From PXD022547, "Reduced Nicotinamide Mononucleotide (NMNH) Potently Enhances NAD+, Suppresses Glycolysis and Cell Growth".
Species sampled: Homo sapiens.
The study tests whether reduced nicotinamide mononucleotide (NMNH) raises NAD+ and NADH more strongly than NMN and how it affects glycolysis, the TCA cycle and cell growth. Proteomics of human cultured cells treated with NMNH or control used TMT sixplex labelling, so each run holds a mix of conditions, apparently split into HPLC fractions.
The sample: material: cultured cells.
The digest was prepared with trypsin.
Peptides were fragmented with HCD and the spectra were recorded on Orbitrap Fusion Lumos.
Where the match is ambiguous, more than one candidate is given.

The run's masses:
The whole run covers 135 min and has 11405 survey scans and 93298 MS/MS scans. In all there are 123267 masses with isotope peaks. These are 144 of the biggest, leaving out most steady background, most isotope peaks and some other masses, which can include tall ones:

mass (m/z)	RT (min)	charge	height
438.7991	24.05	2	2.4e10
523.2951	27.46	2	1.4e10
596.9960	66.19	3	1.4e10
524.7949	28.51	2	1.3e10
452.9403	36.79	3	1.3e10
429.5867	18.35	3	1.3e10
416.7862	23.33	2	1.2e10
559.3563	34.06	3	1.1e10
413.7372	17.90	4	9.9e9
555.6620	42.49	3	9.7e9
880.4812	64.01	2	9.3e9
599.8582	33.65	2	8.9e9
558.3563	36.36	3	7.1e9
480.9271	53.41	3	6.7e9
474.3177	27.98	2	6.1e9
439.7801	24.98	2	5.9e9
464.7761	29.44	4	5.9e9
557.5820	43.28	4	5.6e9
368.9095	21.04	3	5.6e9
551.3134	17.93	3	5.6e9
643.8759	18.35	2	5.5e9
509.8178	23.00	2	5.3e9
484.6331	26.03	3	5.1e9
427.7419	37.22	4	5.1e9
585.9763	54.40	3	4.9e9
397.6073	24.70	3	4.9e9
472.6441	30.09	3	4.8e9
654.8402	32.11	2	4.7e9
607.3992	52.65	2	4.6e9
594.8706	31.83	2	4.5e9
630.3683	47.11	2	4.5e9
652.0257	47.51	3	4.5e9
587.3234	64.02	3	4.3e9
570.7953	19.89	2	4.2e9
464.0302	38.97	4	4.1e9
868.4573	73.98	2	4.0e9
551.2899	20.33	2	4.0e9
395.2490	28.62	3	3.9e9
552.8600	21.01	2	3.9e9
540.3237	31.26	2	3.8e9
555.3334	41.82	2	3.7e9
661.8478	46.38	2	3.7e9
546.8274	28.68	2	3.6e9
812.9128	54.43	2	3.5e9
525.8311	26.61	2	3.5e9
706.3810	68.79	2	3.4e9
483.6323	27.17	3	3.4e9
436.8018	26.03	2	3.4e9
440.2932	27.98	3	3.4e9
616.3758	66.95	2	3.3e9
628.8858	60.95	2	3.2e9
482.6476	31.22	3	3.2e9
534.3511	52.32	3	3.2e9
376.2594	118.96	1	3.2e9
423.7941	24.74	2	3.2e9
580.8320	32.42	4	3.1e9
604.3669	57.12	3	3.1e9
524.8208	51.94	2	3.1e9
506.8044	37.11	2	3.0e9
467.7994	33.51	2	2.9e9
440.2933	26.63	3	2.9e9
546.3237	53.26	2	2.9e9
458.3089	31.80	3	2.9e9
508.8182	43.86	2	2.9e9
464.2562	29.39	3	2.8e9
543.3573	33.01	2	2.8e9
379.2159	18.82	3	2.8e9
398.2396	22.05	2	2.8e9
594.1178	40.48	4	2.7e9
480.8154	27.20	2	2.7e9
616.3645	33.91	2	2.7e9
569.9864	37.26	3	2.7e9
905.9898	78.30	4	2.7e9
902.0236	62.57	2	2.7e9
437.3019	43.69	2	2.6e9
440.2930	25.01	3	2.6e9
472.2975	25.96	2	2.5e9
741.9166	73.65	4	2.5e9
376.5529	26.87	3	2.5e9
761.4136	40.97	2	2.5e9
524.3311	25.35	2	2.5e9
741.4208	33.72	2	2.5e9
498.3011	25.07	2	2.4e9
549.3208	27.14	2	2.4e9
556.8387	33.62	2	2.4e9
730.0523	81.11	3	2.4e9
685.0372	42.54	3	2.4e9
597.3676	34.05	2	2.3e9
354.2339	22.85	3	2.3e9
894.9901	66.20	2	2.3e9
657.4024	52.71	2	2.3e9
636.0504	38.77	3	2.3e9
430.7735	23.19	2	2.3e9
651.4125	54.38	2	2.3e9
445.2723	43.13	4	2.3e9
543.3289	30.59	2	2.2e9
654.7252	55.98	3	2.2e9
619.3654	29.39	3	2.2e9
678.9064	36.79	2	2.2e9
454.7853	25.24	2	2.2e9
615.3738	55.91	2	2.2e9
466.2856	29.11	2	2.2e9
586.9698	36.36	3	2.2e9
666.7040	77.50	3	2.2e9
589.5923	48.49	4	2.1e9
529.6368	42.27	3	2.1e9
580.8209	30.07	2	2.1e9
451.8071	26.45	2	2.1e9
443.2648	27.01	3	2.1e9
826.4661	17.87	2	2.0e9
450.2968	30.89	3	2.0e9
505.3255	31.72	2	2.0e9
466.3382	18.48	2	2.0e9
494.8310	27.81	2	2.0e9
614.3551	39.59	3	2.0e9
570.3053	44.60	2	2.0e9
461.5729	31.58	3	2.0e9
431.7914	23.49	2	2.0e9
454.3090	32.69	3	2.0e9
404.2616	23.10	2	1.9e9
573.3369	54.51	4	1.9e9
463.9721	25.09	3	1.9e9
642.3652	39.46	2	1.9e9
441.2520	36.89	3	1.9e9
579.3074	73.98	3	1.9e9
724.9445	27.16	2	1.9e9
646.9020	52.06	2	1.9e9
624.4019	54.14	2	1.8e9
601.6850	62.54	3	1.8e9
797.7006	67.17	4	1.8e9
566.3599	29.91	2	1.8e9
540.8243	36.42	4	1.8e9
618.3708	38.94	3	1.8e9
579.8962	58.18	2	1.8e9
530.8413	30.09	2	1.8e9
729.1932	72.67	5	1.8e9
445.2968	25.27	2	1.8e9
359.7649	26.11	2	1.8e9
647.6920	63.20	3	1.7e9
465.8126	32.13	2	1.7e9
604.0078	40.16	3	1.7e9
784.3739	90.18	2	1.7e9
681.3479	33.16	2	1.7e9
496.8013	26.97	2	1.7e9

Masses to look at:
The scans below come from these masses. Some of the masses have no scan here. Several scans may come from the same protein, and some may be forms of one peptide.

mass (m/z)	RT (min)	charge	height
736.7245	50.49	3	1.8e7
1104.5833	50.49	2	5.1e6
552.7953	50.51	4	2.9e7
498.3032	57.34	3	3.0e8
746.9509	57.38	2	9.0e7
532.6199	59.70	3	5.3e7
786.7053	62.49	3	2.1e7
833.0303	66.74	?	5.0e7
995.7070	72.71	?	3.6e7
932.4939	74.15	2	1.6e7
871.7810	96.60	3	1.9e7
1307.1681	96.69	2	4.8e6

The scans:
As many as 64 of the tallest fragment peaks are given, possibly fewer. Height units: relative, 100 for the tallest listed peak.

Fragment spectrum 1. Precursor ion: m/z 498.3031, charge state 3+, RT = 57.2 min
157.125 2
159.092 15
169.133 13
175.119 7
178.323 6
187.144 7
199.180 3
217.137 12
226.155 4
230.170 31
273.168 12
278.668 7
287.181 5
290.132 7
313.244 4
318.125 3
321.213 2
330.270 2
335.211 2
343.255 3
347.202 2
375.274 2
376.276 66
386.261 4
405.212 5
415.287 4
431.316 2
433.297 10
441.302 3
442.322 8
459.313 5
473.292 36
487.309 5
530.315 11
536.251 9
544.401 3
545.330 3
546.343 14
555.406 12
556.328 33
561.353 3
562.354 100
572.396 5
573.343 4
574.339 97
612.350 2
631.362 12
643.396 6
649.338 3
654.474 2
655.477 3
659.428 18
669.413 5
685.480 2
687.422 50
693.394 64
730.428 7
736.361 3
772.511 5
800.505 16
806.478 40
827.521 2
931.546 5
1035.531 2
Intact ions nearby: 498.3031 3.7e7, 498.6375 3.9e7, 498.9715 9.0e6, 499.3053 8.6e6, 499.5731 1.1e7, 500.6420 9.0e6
Assignments: 376.276: y1 +K[TMT6plex], 562.354: y2 +W, 693.394: y3 +M, 347.202: y3^2, 806.478: y4 +I, 473.292: b2 +DK[TMT6plex], 574.339: b3 +T, 687.422: b4 +I, 800.505: b5 +I, 931.546: b6 +M, 545.330: y2-NH3, 273.168: y2-NH3^2, 556.328: b3-H2O, 278.668: b3-H2O^2, 669.413: b4-H2O, 335.211: b4-H2O^2, 546.343: a3, 659.428: a4, 772.511: a5, 290.132: int(MW-CO), 318.125: int(MW), 431.316: int(K[TMT6plex]T-CO), 441.302: int(K[TMT6plex]T-H2O), 459.313: int(K[TMT6plex]T), 572.396: int(K[TMT6plex]TI), 685.480: int(K[TMT6plex]TII), 159.092: imm(W), 230.170: cleaved tag
Sequences that fit:
1) DK[TMT6plex]TIIMWK[TMT6plex] (0.99)

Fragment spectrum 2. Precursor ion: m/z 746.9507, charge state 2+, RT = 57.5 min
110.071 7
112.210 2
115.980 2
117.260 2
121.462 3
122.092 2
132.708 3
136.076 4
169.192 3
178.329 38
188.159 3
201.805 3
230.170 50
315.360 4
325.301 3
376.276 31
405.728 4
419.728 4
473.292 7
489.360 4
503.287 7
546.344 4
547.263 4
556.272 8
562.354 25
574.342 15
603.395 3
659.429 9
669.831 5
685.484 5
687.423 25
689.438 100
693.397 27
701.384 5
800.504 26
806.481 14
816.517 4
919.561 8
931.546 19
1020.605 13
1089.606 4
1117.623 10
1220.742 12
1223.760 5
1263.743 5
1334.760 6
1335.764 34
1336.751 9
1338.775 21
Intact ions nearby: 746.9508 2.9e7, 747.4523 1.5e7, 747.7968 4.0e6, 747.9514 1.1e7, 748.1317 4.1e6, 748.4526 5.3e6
The same neutral mass as scan 1, in a different charge state and at about the same time. Shared peaks include that scan's b3, b4, b5, b6, y1, y2, y3 and y4.
Assignments: 376.276: y1 +K[TMT6plex], 562.354: y2 +W, 693.397: y3 +M, 806.481: y4 +I, 919.561: y5 +I, 1020.605: y6 +T, 689.438: y7^2 +K[TMT6plex], 473.292: b2 +DK[TMT6plex], 574.342: b3 +T, 687.423: b4 +I, 800.504: b5 +I, 931.546: b6 +M, 1117.623: b7 +W, 546.344: a3, 659.429: a4, 685.484: int(K[TMT6plex]TII), 230.170: cleaved tag
Sequences that fit:
1) DK[TMT6plex]TIIMWK[TMT6plex] (0.99)

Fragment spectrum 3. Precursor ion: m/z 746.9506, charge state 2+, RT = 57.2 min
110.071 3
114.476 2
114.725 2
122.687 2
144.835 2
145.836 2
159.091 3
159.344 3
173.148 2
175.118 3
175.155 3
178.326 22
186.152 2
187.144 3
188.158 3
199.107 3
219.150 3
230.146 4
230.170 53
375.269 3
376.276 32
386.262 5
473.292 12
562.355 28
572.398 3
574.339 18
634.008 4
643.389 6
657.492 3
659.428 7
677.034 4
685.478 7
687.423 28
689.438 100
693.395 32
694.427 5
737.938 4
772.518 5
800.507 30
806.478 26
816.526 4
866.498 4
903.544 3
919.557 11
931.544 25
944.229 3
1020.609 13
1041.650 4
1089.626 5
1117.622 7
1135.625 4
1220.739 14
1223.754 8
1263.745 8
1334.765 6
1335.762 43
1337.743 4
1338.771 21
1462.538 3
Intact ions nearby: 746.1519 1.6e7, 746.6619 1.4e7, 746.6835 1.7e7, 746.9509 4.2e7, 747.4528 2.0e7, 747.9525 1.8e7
The same precursor as scan 2 and at about the same time. Recurring here: that scan's b7, y1, y2, y3, y4, y5, y6 and y7^2.
Assignments: 376.276: y1 +K[TMT6plex], 562.355: y2 +W, 693.395: y3 +M, 806.478: y4 +I, 919.557: y5 +I, 1020.609: y6 +T, 689.438: y7^2 +K[TMT6plex], 473.292: b2 +DK[TMT6plex], 574.339: b3 +T, 687.423: b4 +I, 800.507: b5 +I, 931.544: b6 +M, 1117.622: b7 +W, 659.428: a4, 1089.626: a7, 737.938: precursor-H2O^2, 572.398: int(K[TMT6plex]TI), 685.478: int(K[TMT6plex]TII), 159.091: imm(W), 230.170: cleaved tag
Sequences that fit:
1) DK[TMT6plex]TIIMWK[TMT6plex] (0.99)

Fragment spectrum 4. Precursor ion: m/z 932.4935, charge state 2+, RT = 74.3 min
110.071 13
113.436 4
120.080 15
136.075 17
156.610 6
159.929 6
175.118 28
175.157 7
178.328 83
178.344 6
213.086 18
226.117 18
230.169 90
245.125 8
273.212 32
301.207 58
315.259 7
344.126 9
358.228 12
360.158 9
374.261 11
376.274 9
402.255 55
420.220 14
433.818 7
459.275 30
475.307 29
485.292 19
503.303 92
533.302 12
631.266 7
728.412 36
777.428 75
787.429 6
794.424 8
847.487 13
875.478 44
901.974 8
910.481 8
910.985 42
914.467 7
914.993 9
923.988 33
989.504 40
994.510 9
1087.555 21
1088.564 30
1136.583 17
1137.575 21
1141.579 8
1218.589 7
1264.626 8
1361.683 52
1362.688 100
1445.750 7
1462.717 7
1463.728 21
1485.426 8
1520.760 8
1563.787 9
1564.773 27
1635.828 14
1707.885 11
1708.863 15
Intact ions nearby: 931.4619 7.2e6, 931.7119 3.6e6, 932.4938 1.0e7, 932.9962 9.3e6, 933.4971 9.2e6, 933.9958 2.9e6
Assignments: 175.118: y1 +R, 420.220: y4 +SAS, 533.302: y5 +L, 777.428: y7 +MI, 989.504: y9 +PD, 1136.583: y10 +F, 1264.626: y11 +Q, 1361.683: y12 +P, 1462.717: y13 +T, 1563.787: y14 +T, 301.207: b1 +[TMT6plex]-A, 402.255: b2 +T, 503.303: b3 +T, 728.412: b5 +PQ, 875.478: b6 +F, 1087.555: b8 +PD, 1218.589: b9 +M, 245.125: y2-NH3, 485.292: b3-H2O, 273.212: a1, 374.261: a2, 475.307: a3, 847.487: a6, 923.988: precursor-NH3^2, 213.086: int(PD), 226.117: int(PQ), 344.126: int(PDM), 360.158: int(DMI), 120.080: imm(F), 230.169: cleaved tag
Sequences that fit:
1) [TMT6plex]-ATTPQFPDMILSASR (0.99)

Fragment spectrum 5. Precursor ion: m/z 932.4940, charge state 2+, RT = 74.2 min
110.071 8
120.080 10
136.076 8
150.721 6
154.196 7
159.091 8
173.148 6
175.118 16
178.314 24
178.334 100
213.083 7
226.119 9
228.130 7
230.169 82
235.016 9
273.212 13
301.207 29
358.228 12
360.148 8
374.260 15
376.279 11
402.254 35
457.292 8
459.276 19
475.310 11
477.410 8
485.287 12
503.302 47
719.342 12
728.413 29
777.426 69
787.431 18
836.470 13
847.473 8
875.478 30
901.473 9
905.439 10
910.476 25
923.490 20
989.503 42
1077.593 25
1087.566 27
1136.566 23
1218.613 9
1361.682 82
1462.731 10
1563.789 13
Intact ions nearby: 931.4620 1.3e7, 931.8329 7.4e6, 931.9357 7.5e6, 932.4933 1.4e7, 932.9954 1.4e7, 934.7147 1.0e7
Same precursor as scan 4 and at about the same time. Shared peaks include that scan's b9, y1, y7, y9, y10, y12, y13 and y14.
Assignments: 175.118: y1 +R, 777.426: y7, 989.503: y9 +PD, 1136.566: y10 +F, 1361.682: y12 +PQ, 1462.731: y13 +T, 1563.789: y14 +T, 301.207: b1 +[TMT6plex]-A, 402.254: b2 +T, 503.302: b3 +T, 728.413: b5 +PQ, 875.478: b6 +F, 1087.566: b8 +PD, 1218.613: b9 +M, 485.287: b3-H2O, 273.212: a1, 374.260: a2, 475.310: a3, 923.490: precursor-H2O^2, 226.119: int(PQ), 120.080: imm(F), 230.169: cleaved tag
Sequences that fit:
1) [TMT6plex]-ATTPQFPDMILSASR (0.99)

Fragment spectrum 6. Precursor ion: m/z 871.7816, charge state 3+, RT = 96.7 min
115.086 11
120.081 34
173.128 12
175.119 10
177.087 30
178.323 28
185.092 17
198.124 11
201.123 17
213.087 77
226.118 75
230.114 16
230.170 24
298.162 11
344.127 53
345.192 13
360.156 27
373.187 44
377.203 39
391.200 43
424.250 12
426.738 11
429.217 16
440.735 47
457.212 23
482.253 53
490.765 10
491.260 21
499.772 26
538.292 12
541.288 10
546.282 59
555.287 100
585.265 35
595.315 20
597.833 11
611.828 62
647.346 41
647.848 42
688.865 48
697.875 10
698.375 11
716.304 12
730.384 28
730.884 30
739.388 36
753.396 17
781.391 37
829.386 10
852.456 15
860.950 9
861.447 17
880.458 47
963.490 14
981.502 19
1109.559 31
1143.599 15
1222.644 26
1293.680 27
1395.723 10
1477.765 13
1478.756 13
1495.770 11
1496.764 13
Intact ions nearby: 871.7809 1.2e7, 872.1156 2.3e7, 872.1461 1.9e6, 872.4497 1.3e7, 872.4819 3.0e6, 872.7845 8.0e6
Assignments: 177.087: y2 +SA, 424.250: b2 +[TMT6plex]-GH, 538.292: b3 +N, 595.315: b4 +G, 298.162: b4^2, 781.391: b5 +W, 391.200: b5^2, 880.458: b6 +V, 440.735: b6^2, 981.502: b7 +T, 491.260: b7^2, 1109.559: b8 +Q, 555.287: b8^2, 1222.644: b9 +I, 611.828: b9^2, 1293.680: b10 +A, 647.346: b10^2, 697.875: b11^2 +T, 1495.770: b12 +T, 860.950: b14^2 +PQ, 963.490: b7-H2O, 482.253: b7-H2O^2, 546.282: b8-H2O^2, 688.865: b11-H2O^2, 1477.765: b12-H2O, 1478.756: b12-NH3, 739.388: b12-H2O^2, 753.396: a5, 173.128: int(VT-CO), 185.092: int(PD-CO), 198.124: int(PQ-CO), 201.123: int(VT), 213.087: int(PD), 226.118: int(PQ), 230.114: int(TQ), 344.127: int(PDM), 360.156: int(FPD), 373.187: int(PQF), 457.212: int(PDMI), 585.265: int(PQFPD), 716.304: int(PQFPDM), 120.081: imm(F), 230.170: cleaved tag, 647.848: b10^2+i, 698.375: b11^2+i, 861.447: b14^2+i, 1496.764: b12+i
Sequences that fit:
1) [TMT6plex]-GHNGWVTQIATTPQFPDMILSA (0.99)

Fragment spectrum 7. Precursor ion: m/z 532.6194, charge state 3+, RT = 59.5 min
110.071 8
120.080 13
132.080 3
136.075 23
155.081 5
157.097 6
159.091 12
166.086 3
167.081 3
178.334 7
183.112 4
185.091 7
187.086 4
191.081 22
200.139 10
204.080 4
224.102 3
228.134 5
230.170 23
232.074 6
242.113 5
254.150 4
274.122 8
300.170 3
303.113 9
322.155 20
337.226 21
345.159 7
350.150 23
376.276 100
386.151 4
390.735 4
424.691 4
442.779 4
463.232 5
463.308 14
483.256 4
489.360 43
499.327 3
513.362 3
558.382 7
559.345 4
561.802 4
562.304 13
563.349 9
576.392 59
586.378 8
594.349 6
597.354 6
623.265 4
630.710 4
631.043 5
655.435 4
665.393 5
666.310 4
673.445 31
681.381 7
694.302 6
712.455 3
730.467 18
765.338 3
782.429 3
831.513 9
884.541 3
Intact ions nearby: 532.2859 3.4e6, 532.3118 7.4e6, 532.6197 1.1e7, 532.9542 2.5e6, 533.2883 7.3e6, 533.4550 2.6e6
Assignments: 376.276: y1 +K[TMT6plex], 489.360: y2 +I, 576.392: y3 +S, 673.445: y4 +P, 337.226: y4^2, 730.467: y5 +G, 831.513: y6 +T, 350.150: b2 +YW, 463.232: b3 +L, 623.265: b4 +C[Carbamidomethyl], 694.302: b5 +A, 765.338: b6 +A, 558.382: y3-H2O, 655.435: y4-H2O, 712.455: y5-H2O, 884.541: y7-H2O, 442.779: y7-H2O^2, 322.155: a2, 666.310: a5, 155.081: int(GP), 157.097: int(PS-CO), 167.081: int(PS-H2O), 185.091: int(PS), 204.080: int(C[Carbamidomethyl]A-CO), 224.102: int(GPS-H2O), 232.074: int(C[Carbamidomethyl]A), 242.113: int(GPS), 274.122: int(LC[Carbamidomethyl]), 300.170: int(WL), 303.113: int(C[Carbamidomethyl]AA), 345.159: int(LC[Carbamidomethyl]A), 136.075: imm(Y), 159.091: imm(W), 230.170: cleaved tag
Sequences that fit:
1) YWLC[Carbamidomethyl]AATGPSIK[TMT6plex] (0.99)

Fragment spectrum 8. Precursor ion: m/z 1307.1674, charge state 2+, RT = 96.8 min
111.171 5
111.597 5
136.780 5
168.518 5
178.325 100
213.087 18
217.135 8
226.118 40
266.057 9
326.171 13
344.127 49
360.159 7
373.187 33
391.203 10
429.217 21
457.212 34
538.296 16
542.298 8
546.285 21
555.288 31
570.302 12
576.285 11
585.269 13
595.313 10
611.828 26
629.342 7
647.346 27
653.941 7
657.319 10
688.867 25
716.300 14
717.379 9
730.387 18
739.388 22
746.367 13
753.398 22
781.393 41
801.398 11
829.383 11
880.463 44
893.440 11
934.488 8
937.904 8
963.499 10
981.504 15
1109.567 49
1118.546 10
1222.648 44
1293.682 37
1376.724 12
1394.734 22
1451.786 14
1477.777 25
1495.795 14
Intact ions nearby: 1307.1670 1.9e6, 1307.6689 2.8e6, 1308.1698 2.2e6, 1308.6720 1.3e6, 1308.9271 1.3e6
Same neutral mass as scan 6, in a different charge state and at about the same time. The peaks in common include scan 6's b4, b5, b6, b7, b8, b9, b10 and b12.
Assignments: 746.367: y7, 893.440: y8 +F, 1118.546: y10 +PQ, 538.296: b3 +[TMT6plex]-GHN, 595.313: b4 +G, 781.393: b5 +W, 880.463: b6 +V, 981.504: b7 +T, 1109.567: b8 +Q, 1222.648: b9 +I, 1293.682: b10 +A, 1394.734: b11 +T, 1495.795: b12 +T, 934.488: b15^2 +PQF, 963.499: b7-H2O, 1376.724: b11-H2O, 688.867: b11-H2O^2, 1477.777: b12-H2O, 739.388: b12-H2O^2, 753.398: a5, 344.127: int(PDM), 360.159: int(DMI), 373.187: int(PQF), 457.212: int(PDMI), 585.269: int(PQFPD), 716.300: int(PQFPDM)
Sequences that fit:
1) [TMT6plex]-GHNGWVTQIATTPQFPDMILSA (0.99)

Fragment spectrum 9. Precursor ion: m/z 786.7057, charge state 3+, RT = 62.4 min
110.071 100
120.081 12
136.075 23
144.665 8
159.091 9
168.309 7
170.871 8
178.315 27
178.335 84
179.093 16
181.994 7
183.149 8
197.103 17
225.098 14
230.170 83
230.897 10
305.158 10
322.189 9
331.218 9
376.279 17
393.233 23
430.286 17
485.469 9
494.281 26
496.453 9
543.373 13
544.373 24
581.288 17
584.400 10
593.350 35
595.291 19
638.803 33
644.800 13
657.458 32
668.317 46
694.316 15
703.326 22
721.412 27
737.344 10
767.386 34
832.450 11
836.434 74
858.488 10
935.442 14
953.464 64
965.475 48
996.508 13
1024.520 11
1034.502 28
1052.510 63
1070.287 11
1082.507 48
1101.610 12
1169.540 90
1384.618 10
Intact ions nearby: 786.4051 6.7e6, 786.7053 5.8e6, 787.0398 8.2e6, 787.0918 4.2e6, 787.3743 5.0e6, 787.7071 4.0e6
Assignments: 322.189: y2 +RF, 581.288: y4 +C[Carbamidomethyl]V, 668.317: y5 +S, 767.386: y6 +V, 953.464: y7 +W, 1082.507: y8 +E, 1169.540: y9 +S, 393.233: b1 +[TMT6plex]-Y, 494.281: b2 +T, 593.350: b3 +V, 721.412: b4 +Q, 836.434: b5 +D, 965.475: b6 +E, 1052.510: b7 +S, 595.291: b8^2 +H, 638.803: b9^2 +S, 703.326: b10^2 +E, 305.158: y2-NH3, 644.800: y10-H2O^2, 1034.502: b7-H2O, 694.316: b10-H2O^2, 1024.520: a7, 197.103: int(SH-CO), 225.098: int(SH), 110.071: imm(H), 120.081: imm(F), 136.075: imm(Y), 159.091: imm(W), 230.170: cleaved tag
Sequences that fit:
1) [TMT6plex]-YTVQDESHSEWVSC[Carbamidomethyl]VRF (0.99)

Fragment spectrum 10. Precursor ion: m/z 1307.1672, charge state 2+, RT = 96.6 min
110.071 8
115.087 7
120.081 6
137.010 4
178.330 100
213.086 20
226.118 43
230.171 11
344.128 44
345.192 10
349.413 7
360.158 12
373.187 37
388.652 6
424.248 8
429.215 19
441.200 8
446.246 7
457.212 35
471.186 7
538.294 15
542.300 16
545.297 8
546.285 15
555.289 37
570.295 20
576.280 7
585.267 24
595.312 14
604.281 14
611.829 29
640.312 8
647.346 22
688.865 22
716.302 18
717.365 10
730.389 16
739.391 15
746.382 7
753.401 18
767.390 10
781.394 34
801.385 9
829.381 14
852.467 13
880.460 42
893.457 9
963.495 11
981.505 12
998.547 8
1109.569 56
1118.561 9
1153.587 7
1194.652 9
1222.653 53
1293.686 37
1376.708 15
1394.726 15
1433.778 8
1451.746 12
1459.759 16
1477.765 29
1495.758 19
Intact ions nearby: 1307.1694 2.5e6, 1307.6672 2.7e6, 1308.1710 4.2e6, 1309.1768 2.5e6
The same precursor as scan 8 and at about the same time. The peaks in common include that scan's b7, b8, b9, b10, b11, y7, y8 and y10.
Assignments: 746.382: y7, 893.457: y8 +F, 1118.561: y10 +PQ, 424.248: b2 +[TMT6plex]-GH, 538.294: b3 +N, 595.312: b4 +G, 781.394: b5 +W, 880.460: b6 +V, 981.505: b7 +T, 1109.569: b8 +Q, 1222.653: b9 +I, 1293.686: b10 +A, 1394.726: b11 +T, 1495.758: b12 +T, 963.495: b7-H2O, 1376.708: b11-H2O, 688.865: b11-H2O^2, 1477.765: b12-H2O, 739.391: b12-H2O^2, 1153.587: b19-H2O^2, 753.401: a5, 852.467: a6, 1194.652: a9, 344.128: int(PDM), 360.158: int(DMI), 373.187: int(PQF), 457.212: int(PDMI), 570.295: int(PDMIL), 585.267: int(PQFPD), 716.302: int(PQFPDM), 110.071: imm(H), 120.081: imm(F), 230.171: cleaved tag
Sequences that fit:
1) [TMT6plex]-GHNGWVTQIATTPQFPDMILSA (0.99)

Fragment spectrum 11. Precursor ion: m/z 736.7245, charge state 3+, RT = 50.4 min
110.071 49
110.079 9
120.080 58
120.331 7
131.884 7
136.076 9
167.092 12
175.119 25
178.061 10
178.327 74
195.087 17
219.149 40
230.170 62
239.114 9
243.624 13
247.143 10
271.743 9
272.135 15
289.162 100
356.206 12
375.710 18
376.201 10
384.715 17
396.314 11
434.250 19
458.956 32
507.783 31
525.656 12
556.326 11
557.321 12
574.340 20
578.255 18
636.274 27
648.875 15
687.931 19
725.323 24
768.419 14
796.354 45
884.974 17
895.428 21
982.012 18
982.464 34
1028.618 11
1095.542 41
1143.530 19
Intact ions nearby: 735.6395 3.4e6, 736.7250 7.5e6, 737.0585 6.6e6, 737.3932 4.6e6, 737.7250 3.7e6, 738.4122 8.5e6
Assignments: 175.119: y1 +R, 289.162: y2 +N, 578.255: y5 +SSD, 725.323: y6 +F, 796.354: y7 +A, 895.428: y8 +V, 982.464: y9 +S, 1095.542: y10 +L, 247.143: b2 +FV, 507.783: b7^2, 557.321: b8^2 +V, 272.135: y2-NH3, 219.149: a2, 167.092: int(GH-CO), 195.087: int(GH), 239.114: int(HT), 556.326: int(TK[TMT6plex]D-H2O), 574.340: int(TK[TMT6plex]D), 110.071: imm(H), 120.080: imm(F), 230.170: cleaved tag
Sequences that fit:
1) FVGHTK[TMT6plex]DVLSVAFSSDNR (0.99)

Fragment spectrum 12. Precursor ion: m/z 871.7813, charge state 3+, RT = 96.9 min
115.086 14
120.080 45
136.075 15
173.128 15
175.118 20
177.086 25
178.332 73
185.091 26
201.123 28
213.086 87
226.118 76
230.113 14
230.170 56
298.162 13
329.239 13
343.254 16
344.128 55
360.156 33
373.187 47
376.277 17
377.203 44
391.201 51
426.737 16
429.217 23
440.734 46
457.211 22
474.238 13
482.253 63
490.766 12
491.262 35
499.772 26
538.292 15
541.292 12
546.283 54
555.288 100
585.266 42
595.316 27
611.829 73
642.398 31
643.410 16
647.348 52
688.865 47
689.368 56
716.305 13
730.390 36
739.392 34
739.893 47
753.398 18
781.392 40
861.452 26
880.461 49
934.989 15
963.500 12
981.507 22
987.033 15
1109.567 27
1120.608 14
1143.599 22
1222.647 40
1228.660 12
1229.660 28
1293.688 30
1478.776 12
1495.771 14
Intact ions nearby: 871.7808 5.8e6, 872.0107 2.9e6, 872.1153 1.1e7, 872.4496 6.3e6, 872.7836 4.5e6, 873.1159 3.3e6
Same precursor as scan 6 and at about the same time. The peaks in common include that scan's b8, b8^2, b9, b9^2, b10, b10^2, b12 and y2.
Assignments: 177.086: y2 +SA, 538.292: b3 +[TMT6plex]-GHN, 595.316: b4 +G, 298.162: b4^2, 781.392: b5 +W, 391.201: b5^2, 880.461: b6 +V, 440.734: b6^2, 981.507: b7 +T, 491.262: b7^2, 1109.567: b8 +Q, 555.288: b8^2, 1222.647: b9 +I, 611.829: b9^2, 1293.688: b10 +A, 647.348: b10^2, 1495.771: b12 +TT, 963.500: b7-H2O, 482.253: b7-H2O^2, 546.283: b8-H2O^2, 688.865: b11-H2O^2, 739.392: b12-H2O^2, 753.398: a5, 173.128: int(VT-CO), 185.091: int(PD-CO), 201.123: int(VT), 213.086: int(PD), 226.118: int(PQ), 230.113: int(TQ), 344.128: int(PDM), 360.156: int(FPD), 373.187: int(PQF), 457.211: int(PDMI), 474.238: int(TPQF), 585.266: int(PQFPD), 716.305: int(PQFPDM), 120.080: imm(F), 230.170: cleaved tag, 689.368: b11-H2O^2+i, 739.893: b12-H2O^2+i
Sequences that fit:
1) [TMT6plex]-GHNGWVTQIATTPQFPDMILSA (0.90)

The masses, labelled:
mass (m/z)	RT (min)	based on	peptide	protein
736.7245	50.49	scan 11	FVGHTK[TMT6plex]DVLSVAFSSDNR	RACK1
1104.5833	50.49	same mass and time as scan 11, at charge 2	FVGHTK[TMT6plex]DVLSVAFSSDNR	RACK1
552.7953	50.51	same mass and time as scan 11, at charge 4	FVGHTK[TMT6plex]DVLSVAFSSDNR	RACK1
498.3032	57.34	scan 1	DK[TMT6plex]TIIMWK[TMT6plex]	RACK1
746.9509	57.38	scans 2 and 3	DK[TMT6plex]TIIMWK[TMT6plex]	RACK1
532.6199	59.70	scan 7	YWLC[Carbamidomethyl]AATGPSIK[TMT6plex]	RACK1
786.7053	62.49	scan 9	[TMT6plex]-YTVQDESHSEWVSC[Carbamidomethyl]VRF	RACK1
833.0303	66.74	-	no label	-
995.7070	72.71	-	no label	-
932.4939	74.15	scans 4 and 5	[TMT6plex]-ATTPQFPDMILSASR	RACK1
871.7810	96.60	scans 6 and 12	[TMT6plex]-GHNGWVTQIATTPQFPDMILSA	RACK1
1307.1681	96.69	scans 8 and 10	[TMT6plex]-GHNGWVTQIATTPQFPDMILSA	RACK1

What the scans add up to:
- Scans 1, 2, 3, 4, 5, 6, 7, 8, 9, 10, 11 and 12: 6 peptides of Small ribosomal subunit protein RACK1 (RACK1, P63244). These scans cover residues 13-44, 101-118, 140-156 and 246-257 of its 317 residues.